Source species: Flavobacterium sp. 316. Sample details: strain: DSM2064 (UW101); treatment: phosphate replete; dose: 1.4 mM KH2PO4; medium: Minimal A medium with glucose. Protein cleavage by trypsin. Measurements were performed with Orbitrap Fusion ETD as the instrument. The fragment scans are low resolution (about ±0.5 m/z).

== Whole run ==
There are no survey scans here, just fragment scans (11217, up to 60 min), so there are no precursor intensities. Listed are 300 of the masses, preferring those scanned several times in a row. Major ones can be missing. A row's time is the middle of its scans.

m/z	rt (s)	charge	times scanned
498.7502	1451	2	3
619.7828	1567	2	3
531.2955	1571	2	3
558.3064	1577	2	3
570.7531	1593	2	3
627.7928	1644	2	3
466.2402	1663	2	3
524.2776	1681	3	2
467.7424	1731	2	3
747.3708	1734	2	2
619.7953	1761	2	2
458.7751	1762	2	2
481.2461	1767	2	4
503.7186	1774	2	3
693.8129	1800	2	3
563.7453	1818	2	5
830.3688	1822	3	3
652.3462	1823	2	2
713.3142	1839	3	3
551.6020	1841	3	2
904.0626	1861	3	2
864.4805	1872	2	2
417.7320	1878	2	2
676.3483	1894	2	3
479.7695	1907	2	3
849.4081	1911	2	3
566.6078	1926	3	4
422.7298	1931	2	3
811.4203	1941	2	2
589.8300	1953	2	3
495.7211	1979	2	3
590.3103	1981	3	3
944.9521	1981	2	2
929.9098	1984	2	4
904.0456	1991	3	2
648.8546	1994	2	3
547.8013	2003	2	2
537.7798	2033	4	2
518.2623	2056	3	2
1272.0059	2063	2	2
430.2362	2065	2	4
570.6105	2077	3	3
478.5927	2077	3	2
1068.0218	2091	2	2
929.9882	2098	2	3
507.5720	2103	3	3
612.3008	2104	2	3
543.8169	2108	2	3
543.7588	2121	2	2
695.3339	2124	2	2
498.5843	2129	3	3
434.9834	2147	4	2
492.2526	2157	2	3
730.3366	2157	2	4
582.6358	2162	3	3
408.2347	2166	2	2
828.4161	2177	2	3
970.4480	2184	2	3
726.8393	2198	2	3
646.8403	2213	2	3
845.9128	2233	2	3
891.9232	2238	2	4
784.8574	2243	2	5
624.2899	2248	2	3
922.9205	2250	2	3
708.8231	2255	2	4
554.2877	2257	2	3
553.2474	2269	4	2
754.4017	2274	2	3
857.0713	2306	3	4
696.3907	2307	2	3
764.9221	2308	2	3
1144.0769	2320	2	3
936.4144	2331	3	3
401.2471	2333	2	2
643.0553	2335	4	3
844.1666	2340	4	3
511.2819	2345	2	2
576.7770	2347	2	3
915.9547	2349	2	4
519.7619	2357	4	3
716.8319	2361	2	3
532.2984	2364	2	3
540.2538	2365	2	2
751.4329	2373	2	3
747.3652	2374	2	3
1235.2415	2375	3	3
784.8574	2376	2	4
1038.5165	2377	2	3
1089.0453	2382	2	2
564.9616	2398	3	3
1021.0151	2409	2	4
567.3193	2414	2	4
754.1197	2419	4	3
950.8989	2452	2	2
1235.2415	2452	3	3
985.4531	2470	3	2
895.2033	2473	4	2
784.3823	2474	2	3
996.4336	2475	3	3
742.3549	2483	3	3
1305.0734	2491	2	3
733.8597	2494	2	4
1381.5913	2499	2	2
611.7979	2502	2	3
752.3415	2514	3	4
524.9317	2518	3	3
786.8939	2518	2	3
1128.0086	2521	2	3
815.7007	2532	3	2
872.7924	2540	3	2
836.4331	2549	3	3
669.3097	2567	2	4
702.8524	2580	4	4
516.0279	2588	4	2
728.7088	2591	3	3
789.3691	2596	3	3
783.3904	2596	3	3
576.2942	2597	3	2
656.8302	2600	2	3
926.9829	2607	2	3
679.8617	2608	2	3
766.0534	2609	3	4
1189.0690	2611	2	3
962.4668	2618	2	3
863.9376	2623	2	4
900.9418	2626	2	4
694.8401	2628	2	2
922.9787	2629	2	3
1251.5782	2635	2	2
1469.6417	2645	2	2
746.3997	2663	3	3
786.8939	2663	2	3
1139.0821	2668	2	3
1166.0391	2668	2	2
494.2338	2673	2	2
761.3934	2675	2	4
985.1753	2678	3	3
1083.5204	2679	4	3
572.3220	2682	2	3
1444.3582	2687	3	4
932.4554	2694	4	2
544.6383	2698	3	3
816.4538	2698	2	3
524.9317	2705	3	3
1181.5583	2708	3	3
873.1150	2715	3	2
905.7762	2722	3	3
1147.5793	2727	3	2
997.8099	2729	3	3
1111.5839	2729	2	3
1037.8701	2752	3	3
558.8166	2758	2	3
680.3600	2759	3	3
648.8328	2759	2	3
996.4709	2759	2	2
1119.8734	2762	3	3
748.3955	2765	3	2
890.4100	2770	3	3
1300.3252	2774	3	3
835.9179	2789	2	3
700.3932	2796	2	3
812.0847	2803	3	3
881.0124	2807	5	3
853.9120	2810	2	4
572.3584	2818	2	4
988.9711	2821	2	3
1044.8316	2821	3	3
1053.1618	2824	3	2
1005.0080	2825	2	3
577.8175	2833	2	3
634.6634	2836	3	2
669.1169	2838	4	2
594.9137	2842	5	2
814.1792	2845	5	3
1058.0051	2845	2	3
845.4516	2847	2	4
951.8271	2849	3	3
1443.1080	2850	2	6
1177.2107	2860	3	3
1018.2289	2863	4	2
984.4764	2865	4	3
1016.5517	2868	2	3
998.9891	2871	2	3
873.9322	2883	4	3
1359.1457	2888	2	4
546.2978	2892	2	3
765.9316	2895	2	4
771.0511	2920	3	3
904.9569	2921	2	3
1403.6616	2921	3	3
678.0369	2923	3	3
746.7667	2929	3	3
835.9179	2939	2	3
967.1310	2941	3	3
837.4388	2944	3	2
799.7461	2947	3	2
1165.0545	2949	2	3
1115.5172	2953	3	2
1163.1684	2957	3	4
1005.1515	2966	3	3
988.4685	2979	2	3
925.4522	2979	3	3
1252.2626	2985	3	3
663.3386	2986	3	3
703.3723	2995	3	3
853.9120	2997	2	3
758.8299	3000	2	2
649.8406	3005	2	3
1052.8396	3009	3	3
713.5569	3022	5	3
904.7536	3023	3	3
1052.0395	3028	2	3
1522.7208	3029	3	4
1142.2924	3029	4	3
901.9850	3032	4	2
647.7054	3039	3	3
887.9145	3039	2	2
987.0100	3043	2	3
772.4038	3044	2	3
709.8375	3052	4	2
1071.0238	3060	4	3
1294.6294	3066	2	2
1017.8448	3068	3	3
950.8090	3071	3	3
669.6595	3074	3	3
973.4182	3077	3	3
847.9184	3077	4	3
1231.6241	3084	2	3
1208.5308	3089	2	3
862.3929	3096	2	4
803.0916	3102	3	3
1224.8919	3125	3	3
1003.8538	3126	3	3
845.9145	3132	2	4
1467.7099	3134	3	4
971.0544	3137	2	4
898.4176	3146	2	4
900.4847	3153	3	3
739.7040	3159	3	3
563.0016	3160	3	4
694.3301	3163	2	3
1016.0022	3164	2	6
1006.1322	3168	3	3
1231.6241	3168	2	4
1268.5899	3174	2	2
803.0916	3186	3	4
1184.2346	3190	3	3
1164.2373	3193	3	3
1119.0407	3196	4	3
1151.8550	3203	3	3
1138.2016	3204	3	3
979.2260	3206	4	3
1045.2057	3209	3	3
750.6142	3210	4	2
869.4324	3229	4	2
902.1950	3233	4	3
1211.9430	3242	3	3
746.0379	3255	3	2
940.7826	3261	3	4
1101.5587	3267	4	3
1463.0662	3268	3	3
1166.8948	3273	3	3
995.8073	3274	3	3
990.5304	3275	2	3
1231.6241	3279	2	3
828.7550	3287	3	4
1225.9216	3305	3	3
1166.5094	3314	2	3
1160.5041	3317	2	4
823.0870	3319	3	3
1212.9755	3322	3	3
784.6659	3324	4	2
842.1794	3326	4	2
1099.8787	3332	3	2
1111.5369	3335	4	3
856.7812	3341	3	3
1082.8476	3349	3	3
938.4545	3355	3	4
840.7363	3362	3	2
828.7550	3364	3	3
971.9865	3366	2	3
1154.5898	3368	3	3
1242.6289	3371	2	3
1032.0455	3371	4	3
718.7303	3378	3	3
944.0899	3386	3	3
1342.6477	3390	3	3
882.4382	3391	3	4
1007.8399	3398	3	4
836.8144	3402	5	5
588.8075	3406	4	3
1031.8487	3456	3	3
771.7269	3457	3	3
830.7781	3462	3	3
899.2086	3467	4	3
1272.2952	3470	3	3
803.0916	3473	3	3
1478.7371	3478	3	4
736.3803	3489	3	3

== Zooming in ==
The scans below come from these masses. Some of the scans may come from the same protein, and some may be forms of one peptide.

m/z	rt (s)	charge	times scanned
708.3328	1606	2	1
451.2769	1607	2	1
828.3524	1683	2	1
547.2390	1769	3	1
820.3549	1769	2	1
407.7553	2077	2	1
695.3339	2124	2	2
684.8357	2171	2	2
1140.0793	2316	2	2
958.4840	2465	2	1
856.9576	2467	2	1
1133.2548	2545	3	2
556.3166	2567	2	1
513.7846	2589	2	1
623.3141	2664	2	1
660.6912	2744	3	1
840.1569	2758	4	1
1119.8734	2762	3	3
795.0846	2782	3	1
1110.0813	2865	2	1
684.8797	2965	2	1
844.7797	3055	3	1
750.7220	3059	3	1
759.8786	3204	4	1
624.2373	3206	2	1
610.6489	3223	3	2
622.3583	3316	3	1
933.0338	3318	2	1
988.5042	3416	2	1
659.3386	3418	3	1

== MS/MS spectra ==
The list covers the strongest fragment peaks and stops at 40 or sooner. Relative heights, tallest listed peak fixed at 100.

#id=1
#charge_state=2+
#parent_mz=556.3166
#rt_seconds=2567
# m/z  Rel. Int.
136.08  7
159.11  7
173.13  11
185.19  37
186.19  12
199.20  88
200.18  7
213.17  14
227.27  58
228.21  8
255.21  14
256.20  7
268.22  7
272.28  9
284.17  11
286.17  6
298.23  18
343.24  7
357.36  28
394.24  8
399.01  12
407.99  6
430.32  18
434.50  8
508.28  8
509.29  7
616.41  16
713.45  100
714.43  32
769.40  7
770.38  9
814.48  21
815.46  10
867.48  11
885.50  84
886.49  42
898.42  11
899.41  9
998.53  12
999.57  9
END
Peptide candidates:
#1 ILATPWSAPR (99%)
Protein: Glucosylceramidase (SAMN02927916_4611, A0ABY0M4C0, Flavobacterium anhuiense)
What each peak is: 159.11 -> immonium W, 199.20 -> a(2), 227.27 -> b(2), 255.21 -> y(2)-NH3, 272.28 -> y(2), 298.23 -> b(3), 343.24 -> y(3), 357.36 -> y(6)(2+), 399.01 -> y(7)-H2O(2+), 407.99 -> y(7)(2+), 430.32 -> y(4), 434.50 -> y(8)-H2O(2+), 616.41 -> y(5), 713.45 -> y(6), 714.43 -> y(6) isotope, 769.40 -> b(7), 814.48 -> y(7), 815.46 -> y(7) isotope, 867.48 -> y(8)-H2O, 885.50 -> y(8), 886.49 -> y(8) isotope, 998.53 -> y(9), 999.57 -> y(9) isotope

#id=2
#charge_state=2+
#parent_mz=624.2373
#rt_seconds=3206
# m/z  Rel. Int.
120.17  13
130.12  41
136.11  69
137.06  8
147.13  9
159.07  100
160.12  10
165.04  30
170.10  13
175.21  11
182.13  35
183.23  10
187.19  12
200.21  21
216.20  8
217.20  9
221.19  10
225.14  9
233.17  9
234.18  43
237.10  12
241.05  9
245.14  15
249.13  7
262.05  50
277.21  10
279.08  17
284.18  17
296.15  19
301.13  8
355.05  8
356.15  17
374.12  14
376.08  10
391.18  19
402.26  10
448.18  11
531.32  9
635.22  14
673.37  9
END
Peptide candidates:
#1 NFEEDMWNY (90%)
Protein: Protein GldO (NU08_1357, A0A444W214, Flavobacterium anhuiense)
What each peak is: 120.17 -> immonium F, 136.11 -> immonium Y, 159.07 -> immonium W, 182.13 -> y(1), 234.18 -> a(2), 245.14 -> b(2)-NH3, 262.05 -> b(2), 279.08 -> y(2)-NH3, 296.15 -> y(2), 374.12 -> b(3)-NH3, 391.18 -> b(3), 635.22 -> b(5)

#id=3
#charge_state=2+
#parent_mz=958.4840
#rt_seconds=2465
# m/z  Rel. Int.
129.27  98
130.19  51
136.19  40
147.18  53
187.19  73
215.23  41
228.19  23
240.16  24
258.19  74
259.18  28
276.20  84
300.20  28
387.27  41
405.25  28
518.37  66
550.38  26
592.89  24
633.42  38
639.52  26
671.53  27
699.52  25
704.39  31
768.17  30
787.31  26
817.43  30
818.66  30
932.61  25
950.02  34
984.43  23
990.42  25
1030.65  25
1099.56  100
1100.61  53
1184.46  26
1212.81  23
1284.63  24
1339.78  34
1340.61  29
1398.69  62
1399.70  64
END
Peptide candidates: no confident match

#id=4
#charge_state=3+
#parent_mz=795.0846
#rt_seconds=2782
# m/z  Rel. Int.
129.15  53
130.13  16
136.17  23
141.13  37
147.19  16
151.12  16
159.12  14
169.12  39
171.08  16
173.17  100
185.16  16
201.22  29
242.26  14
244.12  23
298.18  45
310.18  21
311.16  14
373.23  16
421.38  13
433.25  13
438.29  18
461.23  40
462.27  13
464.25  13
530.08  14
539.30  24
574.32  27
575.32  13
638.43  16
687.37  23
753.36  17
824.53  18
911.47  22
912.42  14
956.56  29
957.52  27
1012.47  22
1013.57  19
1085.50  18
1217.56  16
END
Peptide candidates: unknown

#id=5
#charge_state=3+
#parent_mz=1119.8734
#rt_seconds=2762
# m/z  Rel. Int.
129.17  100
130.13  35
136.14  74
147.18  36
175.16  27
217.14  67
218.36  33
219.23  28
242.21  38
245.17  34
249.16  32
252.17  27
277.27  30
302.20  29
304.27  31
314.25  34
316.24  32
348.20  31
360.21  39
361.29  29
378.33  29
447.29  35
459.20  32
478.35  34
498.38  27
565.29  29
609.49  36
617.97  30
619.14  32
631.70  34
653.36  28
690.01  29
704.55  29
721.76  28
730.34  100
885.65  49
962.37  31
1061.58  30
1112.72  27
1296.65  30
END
Peptide candidates:
#1 MIASLHDENNHITIPGFYDKVEELSAEER (90%)
Protein: Acetylornithine deacetylase/Succinyl-diaminopimelate desuccinylase (BB050_01256, A0A1G5B7J1, Flavobacterium anhuiense)
What each peak is: 136.14 -> immonium Y, 175.16 -> y(1), 217.14 -> a(2) or y(3)(2+), 245.17 -> b(2), 304.27 -> y(2), 316.24 -> b(3), 498.38 -> b(5)-H2O, 653.36 -> b(6), 704.55 -> y(6), 962.37 -> y(8), 1061.58 -> y(9)

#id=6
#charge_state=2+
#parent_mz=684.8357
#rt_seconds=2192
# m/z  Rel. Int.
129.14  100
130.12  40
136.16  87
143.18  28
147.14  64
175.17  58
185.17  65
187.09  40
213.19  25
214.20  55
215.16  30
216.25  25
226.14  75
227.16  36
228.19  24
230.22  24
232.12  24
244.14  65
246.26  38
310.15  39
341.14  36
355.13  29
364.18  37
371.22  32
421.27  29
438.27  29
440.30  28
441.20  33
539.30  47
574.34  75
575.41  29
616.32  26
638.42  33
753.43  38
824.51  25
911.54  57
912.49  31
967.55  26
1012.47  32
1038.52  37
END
Peptide candidates: unknown

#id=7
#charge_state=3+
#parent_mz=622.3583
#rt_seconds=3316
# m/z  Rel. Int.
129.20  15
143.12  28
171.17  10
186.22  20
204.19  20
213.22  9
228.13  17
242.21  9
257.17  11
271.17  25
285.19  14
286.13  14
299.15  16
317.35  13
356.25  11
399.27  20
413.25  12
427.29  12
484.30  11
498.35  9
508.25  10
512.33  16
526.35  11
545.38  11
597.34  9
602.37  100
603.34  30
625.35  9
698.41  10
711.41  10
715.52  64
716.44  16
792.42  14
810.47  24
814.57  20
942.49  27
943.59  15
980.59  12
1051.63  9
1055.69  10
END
Peptide candidates:
#1 GAGIGAVAGGVIGGILGNNLGK (99%)
Protein: Outer membrane protein OmpA (SAMN02927916_3701, A0ABY0M434, Flavobacterium anhuiense)
What each peak is: 129.20 -> b(2), 186.22 -> b(3), 204.19 -> y(2), 299.15 -> b(4), 317.35 -> y(3), 356.25 -> b(5), 399.27 -> a(6), 413.25 -> y(4)-H2O, 427.29 -> b(6), 498.35 -> a(7), 508.25 -> b(7)-H2O, 526.35 -> b(7), 545.38 -> y(5), 597.34 -> b(8), 602.37 -> y(6), 603.34 -> y(6) isotope, 698.41 -> y(7)-NH3, 711.41 -> b(10), 715.52 -> y(7), 716.44 -> y(7) isotope, 810.47 -> b(11), 942.49 -> y(10), 943.59 -> y(10) isotope, 980.59 -> b(13), 1055.69 -> y(11)

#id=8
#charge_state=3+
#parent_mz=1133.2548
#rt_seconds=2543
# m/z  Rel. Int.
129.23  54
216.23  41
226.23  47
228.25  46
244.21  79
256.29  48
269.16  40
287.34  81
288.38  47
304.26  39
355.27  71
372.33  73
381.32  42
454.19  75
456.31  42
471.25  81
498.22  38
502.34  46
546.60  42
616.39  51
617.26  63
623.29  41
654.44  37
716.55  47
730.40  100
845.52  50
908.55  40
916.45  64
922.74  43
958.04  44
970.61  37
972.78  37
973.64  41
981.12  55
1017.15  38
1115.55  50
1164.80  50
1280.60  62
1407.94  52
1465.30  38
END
Peptide candidates:
#1 ATNLALDKQDGPTILVGHSWGGTVITEAGNHPK (90%)
Protein: Pimeloyl-ACP methyl ester carboxylesterase (SAMN02927916_2309, A0ABY0LQB5, Flavobacterium anhuiense)
What each peak is: 226.23 -> y(2)-H2O, 244.21 -> y(2), 269.16 -> b(3)-H2O, 287.34 -> b(3), 381.32 -> y(3), 471.25 -> b(5), 623.29 -> y(6), 1164.80 -> y(23)(2+), 1280.60 -> y(13), 1407.94 -> y(27)(2+)

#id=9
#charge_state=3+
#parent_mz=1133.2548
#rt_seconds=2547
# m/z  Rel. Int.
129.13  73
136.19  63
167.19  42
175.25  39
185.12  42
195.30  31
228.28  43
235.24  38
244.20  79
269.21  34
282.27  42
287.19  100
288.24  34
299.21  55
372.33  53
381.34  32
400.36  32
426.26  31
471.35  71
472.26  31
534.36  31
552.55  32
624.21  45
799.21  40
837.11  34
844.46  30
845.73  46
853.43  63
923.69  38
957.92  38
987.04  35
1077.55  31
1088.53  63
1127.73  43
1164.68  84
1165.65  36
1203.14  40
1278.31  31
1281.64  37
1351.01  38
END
Same precursor as scan 8 and at about the same time. The peaks in common include scan 8's b(3), b(5), y(2), y(3) and y(23)(2+).
Peptide candidates:
#1 ATNLALDKQDGPTILVGHSWGGTVITEAGNHPK (90%)
Protein: Pimeloyl-ACP methyl ester carboxylesterase (SAMN02927916_2309, A0ABY0LQB5, Flavobacterium anhuiense)
What each peak is: 129.13 -> y(1)-H2O, 244.20 -> y(2), 269.21 -> b(3)-H2O, 287.19 -> b(3), 381.34 -> y(3), 400.36 -> b(4), 471.35 -> b(5), 534.36 -> y(5)-H2O, 845.73 -> y(16)(2+) or b(17)-H2O(2+), 853.43 -> y(8), 1088.53 -> b(21)(2+), 1164.68 -> y(23)(2+)

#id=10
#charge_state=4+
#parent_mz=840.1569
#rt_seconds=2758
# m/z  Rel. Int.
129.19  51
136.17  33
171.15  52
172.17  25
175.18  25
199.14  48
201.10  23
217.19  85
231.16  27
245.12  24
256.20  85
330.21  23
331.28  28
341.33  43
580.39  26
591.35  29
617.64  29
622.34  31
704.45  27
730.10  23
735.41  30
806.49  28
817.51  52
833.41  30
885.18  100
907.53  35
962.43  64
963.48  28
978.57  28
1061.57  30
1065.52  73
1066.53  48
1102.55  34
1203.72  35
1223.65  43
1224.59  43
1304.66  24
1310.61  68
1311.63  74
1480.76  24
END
Same neutral mass as scan 5, at another charge and at about the same time. The peaks in common include that scan's b(2), y(1), y(6), y(8) and y(9).
Peptide candidates:
#1 MIASLHDENNHITIPGFYDKVEELSAEER (90%)
Protein: Acetylornithine deacetylase/Succinyl-diaminopimelate desuccinylase (BB050_01256, A0A1G5B7J1, Flavobacterium anhuiense)
What each peak is: 136.17 -> immonium Y, 175.18 -> y(1), 217.19 -> a(2), 245.12 -> b(2), 591.35 -> y(5), 704.45 -> y(6), 730.10 -> b(13)-H2O(2+), 833.41 -> y(7), 885.18 -> y(15)(2+), 962.43 -> y(8), 963.48 -> y(8) isotope, 1061.57 -> y(9), 1304.66 -> y(11)

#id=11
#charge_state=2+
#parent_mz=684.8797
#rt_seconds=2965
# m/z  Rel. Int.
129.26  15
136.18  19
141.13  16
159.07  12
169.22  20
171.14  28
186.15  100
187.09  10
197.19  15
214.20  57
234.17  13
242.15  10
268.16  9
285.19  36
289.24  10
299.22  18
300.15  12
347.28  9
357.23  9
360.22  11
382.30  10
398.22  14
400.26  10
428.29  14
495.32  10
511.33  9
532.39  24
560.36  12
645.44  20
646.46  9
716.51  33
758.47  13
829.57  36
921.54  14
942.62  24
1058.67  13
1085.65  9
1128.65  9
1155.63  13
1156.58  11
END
Peptide candidates:
#1 NVAYYIIGQISK (99%)
Protein: Glucosylceramidase (SAMN02927916_4611, A0ABY0M4C0, Flavobacterium anhuiense)
What each peak is: 136.18 -> immonium Y, 186.15 -> a(2), 197.19 -> b(2)-NH3, 214.20 -> b(2), 234.17 -> y(2), 268.16 -> b(3)-NH3, 285.19 -> b(3), 347.28 -> y(3), 532.39 -> y(5), 645.44 -> y(6), 646.46 -> y(6) isotope, 758.47 -> y(7), 921.54 -> y(8), 1155.63 -> y(10), 1156.58 -> y(10) isotope

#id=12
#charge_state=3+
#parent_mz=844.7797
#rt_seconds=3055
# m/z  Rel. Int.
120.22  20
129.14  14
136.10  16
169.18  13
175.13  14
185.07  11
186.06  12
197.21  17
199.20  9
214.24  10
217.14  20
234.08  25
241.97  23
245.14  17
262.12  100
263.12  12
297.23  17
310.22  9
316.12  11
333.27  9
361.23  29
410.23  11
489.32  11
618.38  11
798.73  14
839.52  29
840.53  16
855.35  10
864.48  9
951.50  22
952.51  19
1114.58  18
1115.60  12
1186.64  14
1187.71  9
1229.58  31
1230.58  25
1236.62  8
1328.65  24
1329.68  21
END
Peptide candidates:
#1 NFADYNVLPAQISFIPKPTGSPR (90%)
Protein: Outer membrane receptor proteins, mostly Fe transport (BB050_01758, A0AAC9D1C6, Flavobacterium anhuiense)
What each peak is: 120.22 -> immonium F, 136.10 -> immonium Y, 175.13 -> y(1), 234.08 -> a(2), 245.14 -> b(2)-NH3, 262.12 -> b(2), 316.12 -> b(3)-NH3, 333.27 -> b(3), 798.73 -> y(15)(2+), 839.52 -> y(8), 840.53 -> y(8) isotope, 855.35 -> y(16)(2+), 951.50 -> b(17)-NH3(2+) or b(17)-H2O(2+), 952.51 -> y(9), 1186.64 -> y(11), 1187.71 -> y(11) isotope, 1328.65 -> b(12)-H2O, 1329.68 -> b(12)-H2O isotope

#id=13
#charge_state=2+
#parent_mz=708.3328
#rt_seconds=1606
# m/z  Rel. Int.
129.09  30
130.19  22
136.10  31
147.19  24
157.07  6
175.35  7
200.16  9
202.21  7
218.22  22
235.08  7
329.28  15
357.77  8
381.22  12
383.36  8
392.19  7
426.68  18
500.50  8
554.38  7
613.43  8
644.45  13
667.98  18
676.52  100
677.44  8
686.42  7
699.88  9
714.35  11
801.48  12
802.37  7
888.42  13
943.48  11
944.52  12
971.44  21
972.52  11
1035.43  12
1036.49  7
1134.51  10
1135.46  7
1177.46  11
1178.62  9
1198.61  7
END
Peptide candidates:
#1 RGDIGNTSSM[+15.9949]YAK (99%)
Protein: Orotidine 5'-phosphate decarboxylase (pyrF, A0AAC9GGG7, Flavobacterium anhuiense)
What each peak is: 129.09 -> a(1), 136.10 -> immonium Y, 147.19 -> y(1), 200.16 -> y(2)-H2O, 218.22 -> y(2), 329.28 -> b(3), 357.77 -> b(7)(2+), 381.22 -> y(3), 392.19 -> b(8)-H2O(2+), 613.43 -> b(6), 686.42 -> a(7), 714.35 -> b(7), 801.48 -> b(8), 802.37 -> b(8) isotope, 888.42 -> b(9), 1035.43 -> b(10), 1036.49 -> b(10) isotope, 1198.61 -> b(11)

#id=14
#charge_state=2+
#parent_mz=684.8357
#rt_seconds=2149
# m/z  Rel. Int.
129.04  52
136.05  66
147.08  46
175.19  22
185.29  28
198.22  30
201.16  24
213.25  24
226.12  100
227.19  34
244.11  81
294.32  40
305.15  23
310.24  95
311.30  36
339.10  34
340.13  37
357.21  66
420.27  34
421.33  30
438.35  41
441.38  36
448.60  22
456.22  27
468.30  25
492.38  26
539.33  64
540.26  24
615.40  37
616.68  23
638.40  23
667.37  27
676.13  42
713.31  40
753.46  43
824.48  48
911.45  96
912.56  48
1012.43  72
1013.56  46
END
Peptide candidates: unidentified

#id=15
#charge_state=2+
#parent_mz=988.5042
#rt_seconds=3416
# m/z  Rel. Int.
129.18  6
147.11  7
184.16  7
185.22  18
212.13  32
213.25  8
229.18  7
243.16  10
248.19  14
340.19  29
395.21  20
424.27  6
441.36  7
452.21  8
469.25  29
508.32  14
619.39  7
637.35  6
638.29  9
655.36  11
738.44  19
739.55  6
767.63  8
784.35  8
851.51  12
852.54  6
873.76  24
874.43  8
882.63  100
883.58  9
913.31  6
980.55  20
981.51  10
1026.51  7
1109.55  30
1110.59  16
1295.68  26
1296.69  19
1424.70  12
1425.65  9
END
Peptide candidates: no peptide assigned

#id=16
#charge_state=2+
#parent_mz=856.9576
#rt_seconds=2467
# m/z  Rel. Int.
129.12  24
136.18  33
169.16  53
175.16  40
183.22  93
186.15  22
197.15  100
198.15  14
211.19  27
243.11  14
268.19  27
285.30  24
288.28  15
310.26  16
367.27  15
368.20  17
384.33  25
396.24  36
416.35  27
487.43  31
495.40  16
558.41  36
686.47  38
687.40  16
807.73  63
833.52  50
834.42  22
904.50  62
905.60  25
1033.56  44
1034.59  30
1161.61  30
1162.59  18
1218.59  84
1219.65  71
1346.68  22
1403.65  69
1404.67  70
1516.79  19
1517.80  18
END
Peptide candidates:
#1 VPIGQGQEAFQAAQLR (99%)
Protein: Prolyl tripeptidyl peptidase (ptpA_2, A0AAC9D238, Flavobacterium anhuiense)
What each peak is: 169.16 -> a(2), 175.16 -> y(1), 197.15 -> b(2), 288.28 -> y(2), 310.26 -> b(3), 367.27 -> b(4), 416.35 -> y(3), 487.43 -> y(4), 495.40 -> b(5), 558.41 -> y(5), 686.47 -> y(6), 687.40 -> y(6) isotope, 807.73 -> y(15)(2+), 833.52 -> y(7), 834.42 -> y(7) isotope, 904.50 -> y(8), 905.60 -> y(8) isotope, 1033.56 -> y(9), 1034.59 -> y(9) isotope, 1161.61 -> y(10), 1162.59 -> y(10) isotope, 1218.59 -> y(11), 1219.65 -> y(11) isotope, 1346.68 -> y(12), 1403.65 -> y(13), 1404.67 -> y(13) isotope, 1516.79 -> y(14), 1517.80 -> y(14) isotope

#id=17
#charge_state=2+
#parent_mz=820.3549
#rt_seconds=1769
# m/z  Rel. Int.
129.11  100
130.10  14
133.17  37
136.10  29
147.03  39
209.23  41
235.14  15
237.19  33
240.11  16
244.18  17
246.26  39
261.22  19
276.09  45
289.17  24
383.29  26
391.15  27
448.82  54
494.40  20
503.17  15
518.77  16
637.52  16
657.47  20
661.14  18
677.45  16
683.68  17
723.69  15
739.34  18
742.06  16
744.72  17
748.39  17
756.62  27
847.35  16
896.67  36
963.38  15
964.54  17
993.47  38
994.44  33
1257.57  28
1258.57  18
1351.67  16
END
Peptide candidates:
#1 GAC[+57.0215]DDKGQMYMHVK (99%)
Protein: Acetylornithine deacetylase/Succinyl-diaminopimelate desuccinylase (BB050_01256, A0A1G5B7J1, Flavobacterium anhuiense)
What each peak is: 129.11 -> b(2), 136.10 -> immonium Y, 147.03 -> y(1), 246.26 -> y(2), 261.22 -> a(3), 289.17 -> b(3), 383.29 -> y(3), 677.45 -> y(5), 756.62 -> y(12)(2+), 963.38 -> b(9), 993.47 -> y(8), 1257.57 -> b(11), 1258.57 -> b(11) isotope, 1351.67 -> y(11)

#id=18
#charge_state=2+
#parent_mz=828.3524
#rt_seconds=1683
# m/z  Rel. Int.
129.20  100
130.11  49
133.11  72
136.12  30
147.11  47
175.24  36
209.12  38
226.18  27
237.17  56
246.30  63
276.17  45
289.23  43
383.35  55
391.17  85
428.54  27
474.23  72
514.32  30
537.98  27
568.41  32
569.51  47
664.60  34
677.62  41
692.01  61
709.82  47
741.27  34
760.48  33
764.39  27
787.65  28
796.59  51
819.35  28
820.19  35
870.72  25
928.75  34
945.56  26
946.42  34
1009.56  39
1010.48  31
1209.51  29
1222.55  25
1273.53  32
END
Relative to scan 17, the neutral mass is about 15.99 Da heavier. The peaks in common include that scan's b(2), b(3), y(1), y(2), y(3) and y(5). Shifted by that mass, divided by the ion's charge: that scan's b(11) to 1273.53, y(8) to 1009.56, y(12)(2+) to 764.39.
Peptide candidates:
#1 GAC[+57.0215]DDKGQM[+15.9949]YMHVK (98%)
Protein: Acetylornithine deacetylase/Succinyl-diaminopimelate desuccinylase (BB050_01256, A0A1G5B7J1, Flavobacterium anhuiense)
What each peak is: 129.20 -> b(2), 136.12 -> immonium Y, 147.11 -> y(1), 246.30 -> y(2), 289.23 -> b(3), 383.35 -> y(3), 514.32 -> y(4), 569.51 -> y(9)(2+), 677.62 -> y(5), 764.39 -> y(12)(2+), 819.35 -> precursor-H2O(2+), 1009.56 -> y(8), 1010.48 -> y(8) isotope, 1273.53 -> b(11)

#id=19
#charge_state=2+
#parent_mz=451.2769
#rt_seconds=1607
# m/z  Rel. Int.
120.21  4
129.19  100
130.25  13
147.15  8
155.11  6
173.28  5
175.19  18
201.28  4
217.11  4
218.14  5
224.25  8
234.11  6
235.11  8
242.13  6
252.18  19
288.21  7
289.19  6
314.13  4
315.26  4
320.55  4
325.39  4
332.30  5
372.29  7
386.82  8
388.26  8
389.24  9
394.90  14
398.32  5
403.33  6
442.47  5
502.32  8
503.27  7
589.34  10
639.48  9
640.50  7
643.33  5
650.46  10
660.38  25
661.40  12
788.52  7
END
Peptide candidates:
#1 IKASLGNAK (99%)
Protein: Outer membrane receptor proteins, mostly Fe transport (BB050_01758, A0AAC9D1C6, Flavobacterium anhuiense)
What each peak is: 129.19 -> y(1)-H2O, 147.15 -> y(1), 218.14 -> y(2), 224.25 -> b(2)-H2O, 242.13 -> b(2), 314.13 -> y(3)-H2O, 315.26 -> y(3)-NH3, 332.30 -> y(3), 389.24 -> y(4), 394.90 -> y(8)(2+), 442.47 -> precursor-H2O(2+), 502.32 -> y(5), 589.34 -> y(6), 643.33 -> y(7)-NH3, 660.38 -> y(7), 661.40 -> y(7) isotope, 788.52 -> y(8)

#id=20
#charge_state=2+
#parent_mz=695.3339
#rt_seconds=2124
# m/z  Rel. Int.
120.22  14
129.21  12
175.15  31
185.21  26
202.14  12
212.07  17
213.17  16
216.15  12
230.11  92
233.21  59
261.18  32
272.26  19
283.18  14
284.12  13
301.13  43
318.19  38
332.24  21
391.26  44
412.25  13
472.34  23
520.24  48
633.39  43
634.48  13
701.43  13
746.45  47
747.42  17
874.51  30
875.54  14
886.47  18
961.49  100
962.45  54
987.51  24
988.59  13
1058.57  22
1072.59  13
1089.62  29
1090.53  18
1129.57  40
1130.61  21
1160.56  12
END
Peptide candidates:
#1 DNAQSQLLESER (99%)
Protein: Protein GldO (NU08_1357, A0A444W214, Flavobacterium anhuiense)
What each peak is: 175.15 -> y(1), 202.14 -> a(2), 212.07 -> b(2)-H2O, 230.11 -> b(2), 283.18 -> b(3)-H2O, 301.13 -> b(3), 391.26 -> y(3), 412.25 -> b(4)-NH3, 472.34 -> y(8)-H2O(2+), 520.24 -> y(4), 633.39 -> y(5), 634.48 -> y(5) isotope, 746.45 -> y(6), 747.42 -> y(6) isotope, 874.51 -> y(7), 875.54 -> y(7) isotope, 961.49 -> y(8), 962.45 -> y(8) isotope, 1058.57 -> a(10), 1072.59 -> y(9)-NH3, 1089.62 -> y(9), 1090.53 -> y(9) isotope, 1160.56 -> y(10)

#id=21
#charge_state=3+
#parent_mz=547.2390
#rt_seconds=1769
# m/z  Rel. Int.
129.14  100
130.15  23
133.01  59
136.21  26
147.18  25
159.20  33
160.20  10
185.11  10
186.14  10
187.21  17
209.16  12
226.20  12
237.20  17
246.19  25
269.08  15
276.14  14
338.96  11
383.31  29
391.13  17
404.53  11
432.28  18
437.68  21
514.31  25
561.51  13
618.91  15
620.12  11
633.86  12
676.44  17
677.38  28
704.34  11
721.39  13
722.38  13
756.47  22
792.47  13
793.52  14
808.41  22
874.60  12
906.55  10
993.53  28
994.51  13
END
The same neutral mass as scan 17, in a different charge state and at about the same time. The peaks in common include that scan's b(2), y(1), y(2), y(3), y(5), y(8) and y(12)(2+).
Peptide candidates:
#1 GAC[+57.0215]DDKGQMYMHVK (99%)
Protein: Acetylornithine deacetylase/Succinyl-diaminopimelate desuccinylase (BB050_01256, A0A1G5B7J1, Flavobacterium anhuiense)
What each peak is: 129.14 -> b(2), 136.21 -> immonium Y, 147.18 -> y(1), 246.19 -> y(2), 383.31 -> y(3), 514.31 -> y(4), 561.51 -> y(9)(2+), 618.91 -> y(10)(2+), 676.44 -> y(11)(2+), 677.38 -> y(5), 704.34 -> b(7), 756.47 -> y(12)(2+), 808.41 -> y(6), 993.53 -> y(8), 994.51 -> y(8) isotope

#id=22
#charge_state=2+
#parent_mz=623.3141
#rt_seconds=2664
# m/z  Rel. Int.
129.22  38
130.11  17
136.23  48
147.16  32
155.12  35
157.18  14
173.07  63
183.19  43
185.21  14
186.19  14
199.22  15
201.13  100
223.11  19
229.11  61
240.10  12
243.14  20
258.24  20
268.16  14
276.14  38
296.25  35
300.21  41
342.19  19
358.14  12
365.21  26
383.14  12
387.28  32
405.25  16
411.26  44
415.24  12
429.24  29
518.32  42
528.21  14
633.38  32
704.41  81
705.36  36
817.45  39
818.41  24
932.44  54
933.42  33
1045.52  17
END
Peptide candidates: no reliable match

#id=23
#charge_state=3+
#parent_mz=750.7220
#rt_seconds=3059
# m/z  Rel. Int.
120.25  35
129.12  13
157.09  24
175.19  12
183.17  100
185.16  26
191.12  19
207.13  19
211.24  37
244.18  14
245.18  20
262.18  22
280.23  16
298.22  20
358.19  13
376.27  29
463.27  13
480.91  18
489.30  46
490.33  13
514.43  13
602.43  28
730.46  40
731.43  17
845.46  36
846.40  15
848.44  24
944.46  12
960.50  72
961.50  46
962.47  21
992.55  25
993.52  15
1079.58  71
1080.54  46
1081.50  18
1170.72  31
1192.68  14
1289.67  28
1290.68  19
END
Peptide candidates:
#1 AFNDKNSALPISFDQILNSR (99%)
Protein: a variant or close relative of Protein GldO (NU08_1357, A0A444W214, Flavobacterium anhuiense)
What each peak is: 120.25 -> immonium F, 157.09 -> y(1)-H2O, 175.19 -> y(1), 191.12 -> a(2), 244.18 -> y(2)-H2O, 245.18 -> y(2)-NH3 or y(4)(2+), 262.18 -> y(2), 358.19 -> y(3)-H2O, 376.27 -> y(3), 489.30 -> y(4), 490.33 -> y(4) isotope, 602.43 -> y(5), 730.46 -> y(6), 731.43 -> y(6) isotope, 845.46 -> y(7), 846.40 -> y(7) isotope, 848.44 -> b(8), 944.46 -> b(9)-NH3, 992.55 -> y(8), 993.52 -> y(8) isotope, 1079.58 -> y(9), 1080.54 -> y(9) isotope, 1192.68 -> y(10), 1289.67 -> y(11), 1290.68 -> y(11) isotope

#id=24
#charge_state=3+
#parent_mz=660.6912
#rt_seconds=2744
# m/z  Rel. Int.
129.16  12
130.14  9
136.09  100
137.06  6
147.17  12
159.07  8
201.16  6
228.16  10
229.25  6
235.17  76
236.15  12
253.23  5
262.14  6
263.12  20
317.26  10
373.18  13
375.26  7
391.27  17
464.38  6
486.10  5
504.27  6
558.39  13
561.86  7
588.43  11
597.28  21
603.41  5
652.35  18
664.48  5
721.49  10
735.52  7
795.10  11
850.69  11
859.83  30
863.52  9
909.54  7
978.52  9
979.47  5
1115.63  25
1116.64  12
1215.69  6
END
Peptide candidates:
#1 YVEFNLVHDKGTLFGLK (99%)
Protein: coproporphyrinogen oxidase (NU08_2894, A0A444VWN2, Flavobacterium anhuiense)
What each peak is: 129.16 -> y(1)-H2O, 136.09 -> immonium Y, 147.17 -> y(1), 159.07 -> y(3)(2+), 235.17 -> a(2), 263.12 -> b(2), 317.26 -> y(3), 464.38 -> y(4), 558.39 -> y(10)(2+), 664.48 -> y(12)(2+), 721.49 -> y(13)(2+), 735.52 -> y(7), 795.10 -> y(14)(2+), 850.69 -> y(15)-H2O(2+), 859.83 -> y(15)(2+), 863.52 -> y(8), 978.52 -> y(9), 979.47 -> y(9) isotope, 1115.63 -> y(10), 1116.64 -> y(10) isotope

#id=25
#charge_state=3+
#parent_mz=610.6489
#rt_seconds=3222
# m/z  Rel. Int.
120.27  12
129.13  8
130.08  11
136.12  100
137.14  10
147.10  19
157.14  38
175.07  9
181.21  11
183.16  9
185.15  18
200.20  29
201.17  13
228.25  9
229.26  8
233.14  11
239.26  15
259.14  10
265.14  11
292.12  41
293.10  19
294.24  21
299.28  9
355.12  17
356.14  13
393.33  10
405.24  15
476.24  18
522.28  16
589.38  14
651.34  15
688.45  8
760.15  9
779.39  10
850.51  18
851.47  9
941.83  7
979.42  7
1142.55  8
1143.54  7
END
Peptide candidates: no reliable match

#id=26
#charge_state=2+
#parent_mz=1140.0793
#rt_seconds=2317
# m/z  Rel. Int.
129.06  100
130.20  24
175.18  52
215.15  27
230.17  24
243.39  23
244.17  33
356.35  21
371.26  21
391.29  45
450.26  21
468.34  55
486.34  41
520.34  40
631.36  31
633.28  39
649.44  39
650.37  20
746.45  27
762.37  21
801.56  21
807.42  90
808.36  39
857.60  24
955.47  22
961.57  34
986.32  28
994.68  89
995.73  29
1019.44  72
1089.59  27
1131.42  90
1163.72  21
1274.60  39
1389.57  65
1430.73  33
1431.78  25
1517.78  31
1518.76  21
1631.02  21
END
Against scan 20, this peptide measures about 889.49 Da heavier. Shared peaks include scan 20's y(1), y(3), y(4), y(5), y(6), y(8) and y(9).
Peptide candidates:
#1 EIKDYIKDNAQSQLLESER (99%)
Protein: Protein GldO (NU08_1357, A0A444W214, Flavobacterium anhuiense)
What each peak is: 175.18 -> y(1), 215.15 -> a(2), 371.26 -> b(3), 391.29 -> y(3), 468.34 -> b(4)-H2O, 486.34 -> b(4), 520.34 -> y(4), 631.36 -> b(5)-H2O, 633.28 -> y(5), 649.44 -> b(5), 650.37 -> b(5) isotope, 746.45 -> y(6), 762.37 -> b(6), 955.47 -> y(16)(2+), 961.57 -> y(8), 1019.44 -> y(17)(2+), 1089.59 -> y(9), 1131.42 -> precursor-H2O(2+), 1274.60 -> y(11), 1389.57 -> y(12), 1517.78 -> y(13), 1518.76 -> y(13) isotope, 1631.02 -> y(14)

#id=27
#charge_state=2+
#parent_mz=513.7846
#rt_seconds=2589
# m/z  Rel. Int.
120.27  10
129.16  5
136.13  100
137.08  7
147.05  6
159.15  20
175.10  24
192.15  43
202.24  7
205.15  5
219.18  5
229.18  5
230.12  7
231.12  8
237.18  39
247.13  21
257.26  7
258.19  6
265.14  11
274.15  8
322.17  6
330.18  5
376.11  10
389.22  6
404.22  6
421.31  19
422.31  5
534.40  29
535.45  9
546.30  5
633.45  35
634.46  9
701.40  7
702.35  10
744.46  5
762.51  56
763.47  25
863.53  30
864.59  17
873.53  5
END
Peptide candidates:
#1 YTEVLFVR (99%)
Protein: Xaa-Pro aminopeptidase (SAMN02927916_3685, A0ABY0M033, Flavobacterium anhuiense)
What each peak is: 120.27 -> immonium F, 175.10 -> y(1), 237.18 -> a(2), 247.13 -> b(2)-H2O, 257.26 -> y(2)-NH3, 265.14 -> b(2), 274.15 -> y(2), 376.11 -> b(3)-H2O, 404.22 -> y(3)-NH3, 421.31 -> y(3), 422.31 -> y(3) isotope, 534.40 -> y(4), 535.45 -> y(4) isotope, 633.45 -> y(5), 634.46 -> y(5) isotope, 744.46 -> y(6)-H2O, 762.51 -> y(6), 763.47 -> y(6) isotope, 863.53 -> y(7), 864.59 -> y(7) isotope

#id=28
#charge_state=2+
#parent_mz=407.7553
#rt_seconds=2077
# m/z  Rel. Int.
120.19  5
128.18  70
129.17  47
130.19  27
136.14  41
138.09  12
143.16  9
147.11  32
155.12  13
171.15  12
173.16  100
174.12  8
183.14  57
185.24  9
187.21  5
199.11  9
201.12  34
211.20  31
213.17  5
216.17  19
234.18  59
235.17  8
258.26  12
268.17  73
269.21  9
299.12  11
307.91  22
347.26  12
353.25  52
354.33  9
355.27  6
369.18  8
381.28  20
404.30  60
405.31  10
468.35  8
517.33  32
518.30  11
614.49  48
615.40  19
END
Peptide candidates:
#1 VTPLGISK (98%)
Protein: Prolyl tripeptidyl peptidase (ptpA_2, A0AAC9D238, Flavobacterium anhuiense)
What each peak is: 147.11 -> y(1), 173.16 -> a(2), 183.14 -> b(2)-H2O, 201.12 -> b(2), 216.17 -> y(2)-H2O, 234.18 -> y(2), 307.91 -> y(6)(2+), 347.26 -> y(3), 404.30 -> y(4), 405.31 -> y(4) isotope, 468.35 -> b(5), 517.33 -> y(5), 518.30 -> y(5) isotope, 614.49 -> y(6), 615.40 -> y(6) isotope

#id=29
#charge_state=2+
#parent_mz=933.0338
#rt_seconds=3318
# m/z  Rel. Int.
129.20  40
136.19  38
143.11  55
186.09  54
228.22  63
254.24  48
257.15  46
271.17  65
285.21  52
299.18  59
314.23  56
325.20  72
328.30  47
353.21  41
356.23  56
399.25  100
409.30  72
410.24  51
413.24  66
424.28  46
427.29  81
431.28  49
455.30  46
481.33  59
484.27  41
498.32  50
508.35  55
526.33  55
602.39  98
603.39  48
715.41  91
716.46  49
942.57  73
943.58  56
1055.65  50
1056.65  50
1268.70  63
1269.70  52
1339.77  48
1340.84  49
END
Same neutral mass as scan 7, at another charge and at about the same time. Shared peaks include scan 7's b(4), b(5), b(6), b(7), y(6), y(7), y(10) and y(11).
Peptide candidates:
#1 GAGIGAVAGGVIGGILGNNLGK (99%)
Protein: Outer membrane protein OmpA (SAMN02927916_3701, A0ABY0M434, Flavobacterium anhuiense)
What each peak is: 129.20 -> b(2) or y(1)-H2O, 186.09 -> b(3), 271.17 -> a(4), 299.18 -> b(4), 356.23 -> b(5), 399.25 -> a(6), 409.30 -> b(6)-H2O, 413.24 -> y(4)-H2O, 427.29 -> b(6), 431.28 -> y(4), 498.32 -> a(7), 508.35 -> b(7)-H2O, 526.33 -> b(7), 602.39 -> y(6), 603.39 -> y(6) isotope, 715.41 -> y(7), 716.46 -> y(7) isotope, 942.57 -> y(10), 943.58 -> y(10) isotope, 1055.65 -> y(11), 1268.70 -> y(14), 1269.70 -> y(14) isotope, 1339.77 -> y(15), 1340.84 -> y(15) isotope

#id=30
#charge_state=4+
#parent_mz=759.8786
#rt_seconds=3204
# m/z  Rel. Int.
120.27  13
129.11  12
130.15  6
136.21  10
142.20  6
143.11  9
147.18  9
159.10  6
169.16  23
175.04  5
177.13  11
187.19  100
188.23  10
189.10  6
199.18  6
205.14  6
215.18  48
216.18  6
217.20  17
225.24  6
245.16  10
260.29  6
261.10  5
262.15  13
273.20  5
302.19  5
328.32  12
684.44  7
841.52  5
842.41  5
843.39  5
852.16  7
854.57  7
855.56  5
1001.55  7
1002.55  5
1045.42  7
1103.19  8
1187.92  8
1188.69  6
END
Peptide candidates:
#1 TILMGFGLDSDAIHSPNEHFGIFNYLK (90%)
Protein: Acetylornithine deacetylase/Succinyl-diaminopimelate desuccinylase (BB050_01256, A0A1G5B7J1, Flavobacterium anhuiense)
What each peak is: 120.27 -> immonium F, 129.11 -> y(1)-H2O, 136.21 -> immonium Y, 147.18 -> y(1), 187.19 -> a(2), 215.18 -> b(2), 260.29 -> y(2), 328.32 -> b(3), 684.44 -> y(5), 852.16 -> y(14)(2+), 854.57 -> y(7), 1187.92 -> y(21)(2+)

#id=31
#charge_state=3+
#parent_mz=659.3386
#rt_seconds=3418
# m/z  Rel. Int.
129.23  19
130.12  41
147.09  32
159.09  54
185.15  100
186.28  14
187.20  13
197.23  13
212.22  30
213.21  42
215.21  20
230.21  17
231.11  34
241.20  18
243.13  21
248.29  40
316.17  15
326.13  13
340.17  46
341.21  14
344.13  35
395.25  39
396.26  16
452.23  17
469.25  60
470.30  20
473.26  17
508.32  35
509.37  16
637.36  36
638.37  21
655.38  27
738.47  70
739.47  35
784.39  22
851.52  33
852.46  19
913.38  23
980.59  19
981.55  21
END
Peptide candidates: unassigned

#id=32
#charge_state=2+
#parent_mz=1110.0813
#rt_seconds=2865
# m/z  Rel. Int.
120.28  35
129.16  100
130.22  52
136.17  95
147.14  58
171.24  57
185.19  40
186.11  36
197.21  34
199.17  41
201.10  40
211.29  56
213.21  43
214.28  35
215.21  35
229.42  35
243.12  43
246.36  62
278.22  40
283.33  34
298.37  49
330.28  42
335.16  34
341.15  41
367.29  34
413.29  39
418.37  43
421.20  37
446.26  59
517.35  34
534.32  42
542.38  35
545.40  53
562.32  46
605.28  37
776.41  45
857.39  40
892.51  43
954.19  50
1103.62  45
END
Peptide candidates:
#1 KGYNVTIVQNPLSSLEDDVK (90%)
Protein: Pimeloyl-ACP methyl ester carboxylesterase (SAMN02927916_2309, A0ABY0LQB5, Flavobacterium anhuiense)
What each peak is: 129.16 -> y(1)-H2O, 136.17 -> immonium Y, 147.14 -> y(1), 446.26 -> b(4)-NH3, 562.32 -> b(5), 605.28 -> y(5), 776.41 -> b(7), 892.51 -> y(8)

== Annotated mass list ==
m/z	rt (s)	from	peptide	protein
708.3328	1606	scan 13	RGDIGNTSSM[+15.9949]YAK	pyrF
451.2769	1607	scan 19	IKASLGNAK	Outer membrane receptor proteins, mostly Fe transport (A0AAC9D1C6)
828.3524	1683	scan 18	GAC[+57.0215]DDKGQM[+15.9949]YMHVK	Acetylornithine deacetylase/Succinyl-diaminopimelate desuccinylase (A0A1G5B7J1)
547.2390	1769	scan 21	GAC[+57.0215]DDKGQMYMHVK	Acetylornithine deacetylase/Succinyl-diaminopimelate desuccinylase (A0A1G5B7J1)
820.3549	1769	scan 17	GAC[+57.0215]DDKGQMYMHVK	Acetylornithine deacetylase/Succinyl-diaminopimelate desuccinylase (A0A1G5B7J1)
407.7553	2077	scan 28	VTPLGISK	Prolyl tripeptidyl peptidase (A0AAC9D238)
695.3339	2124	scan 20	DNAQSQLLESER	Protein GldO (A0A444W214)
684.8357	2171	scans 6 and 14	unlabelled	-
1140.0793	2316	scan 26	EIKDYIKDNAQSQLLESER	Protein GldO (A0A444W214)
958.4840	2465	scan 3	unlabelled	-
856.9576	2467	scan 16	VPIGQGQEAFQAAQLR	Prolyl tripeptidyl peptidase (A0AAC9D238)
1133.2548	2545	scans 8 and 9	ATNLALDKQDGPTILVGHSWGGTVITEAGNHPK	Pimeloyl-ACP methyl ester carboxylesterase (A0ABY0LQB5)
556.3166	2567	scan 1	ILATPWSAPR	Glucosylceramidase (A0ABY0M4C0)
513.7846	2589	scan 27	YTEVLFVR	Xaa-Pro aminopeptidase (A0ABY0M033)
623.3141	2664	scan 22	unlabelled	-
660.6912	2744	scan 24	YVEFNLVHDKGTLFGLK	coproporphyrinogen oxidase (A0A444VWN2)
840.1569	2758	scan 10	MIASLHDENNHITIPGFYDKVEELSAEER	Acetylornithine deacetylase/Succinyl-diaminopimelate desuccinylase (A0A1G5B7J1)
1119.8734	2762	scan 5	MIASLHDENNHITIPGFYDKVEELSAEER	Acetylornithine deacetylase/Succinyl-diaminopimelate desuccinylase (A0A1G5B7J1)
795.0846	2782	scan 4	unlabelled	-
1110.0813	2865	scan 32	KGYNVTIVQNPLSSLEDDVK	Pimeloyl-ACP methyl ester carboxylesterase (A0ABY0LQB5)
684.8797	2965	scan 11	NVAYYIIGQISK	Glucosylceramidase (A0ABY0M4C0)
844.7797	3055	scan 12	NFADYNVLPAQISFIPKPTGSPR	Outer membrane receptor proteins, mostly Fe transport (A0AAC9D1C6)
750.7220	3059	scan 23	AFNDKNSALPISFDQILNSR	a variant or close relative of Protein GldO (A0A444W214)
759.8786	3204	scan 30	TILMGFGLDSDAIHSPNEHFGIFNYLK	Acetylornithine deacetylase/Succinyl-diaminopimelate desuccinylase (A0A1G5B7J1)
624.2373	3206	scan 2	NFEEDMWNY	Protein GldO (A0A444W214)
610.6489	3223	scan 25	unlabelled	-
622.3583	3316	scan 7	GAGIGAVAGGVIGGILGNNLGK	Outer membrane protein OmpA (A0ABY0M434)
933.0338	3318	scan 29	GAGIGAVAGGVIGGILGNNLGK	Outer membrane protein OmpA (A0ABY0M434)
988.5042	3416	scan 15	unlabelled	-
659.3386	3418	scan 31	unlabelled	-

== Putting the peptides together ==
- Scans 1 and 11: 2 peptides of Glucosylceramidase (SAMN02927916_4611, A0ABY0M4C0, Flavobacterium anhuiense). These scans cover residues 174-183 and 391-402 of its 721 residues.
- Scans 2, 20, 23 and 26: 4 peptides of Protein GldO (NU08_1357, A0A444W214, Flavobacterium anhuiense) or of its close relatives.
- Scans 5, 10, 17, 18, 21 and 30: 3 peptides of Acetylornithine deacetylase/Succinyl-diaminopimelate desuccinylase (BB050_01256, A0A1G5B7J1, Flavobacterium anhuiense). These scans cover residues 122-135, 236-264 and 419-445 of its 462 residues.
- Scans 8, 9 and 32: 2 peptides of Pimeloyl-ACP methyl ester carboxylesterase (SAMN02927916_2309, A0ABY0LQB5, Flavobacterium anhuiense). These scans cover residues 60-112 of its 257 residues.
- Scans 12 and 19: 2 peptides of Outer membrane receptor proteins, mostly Fe transport (BB050_01758, A0AAC9D1C6, Flavobacterium anhuiense). These scans cover residues 460-482 and 839-847 of its 929 residues.
- Scans 16 and 28: 2 peptides of Prolyl tripeptidyl peptidase (ptpA_2, A0AAC9D238, Flavobacterium anhuiense). These scans cover residues 33-40 and 581-596 of its 633 residues.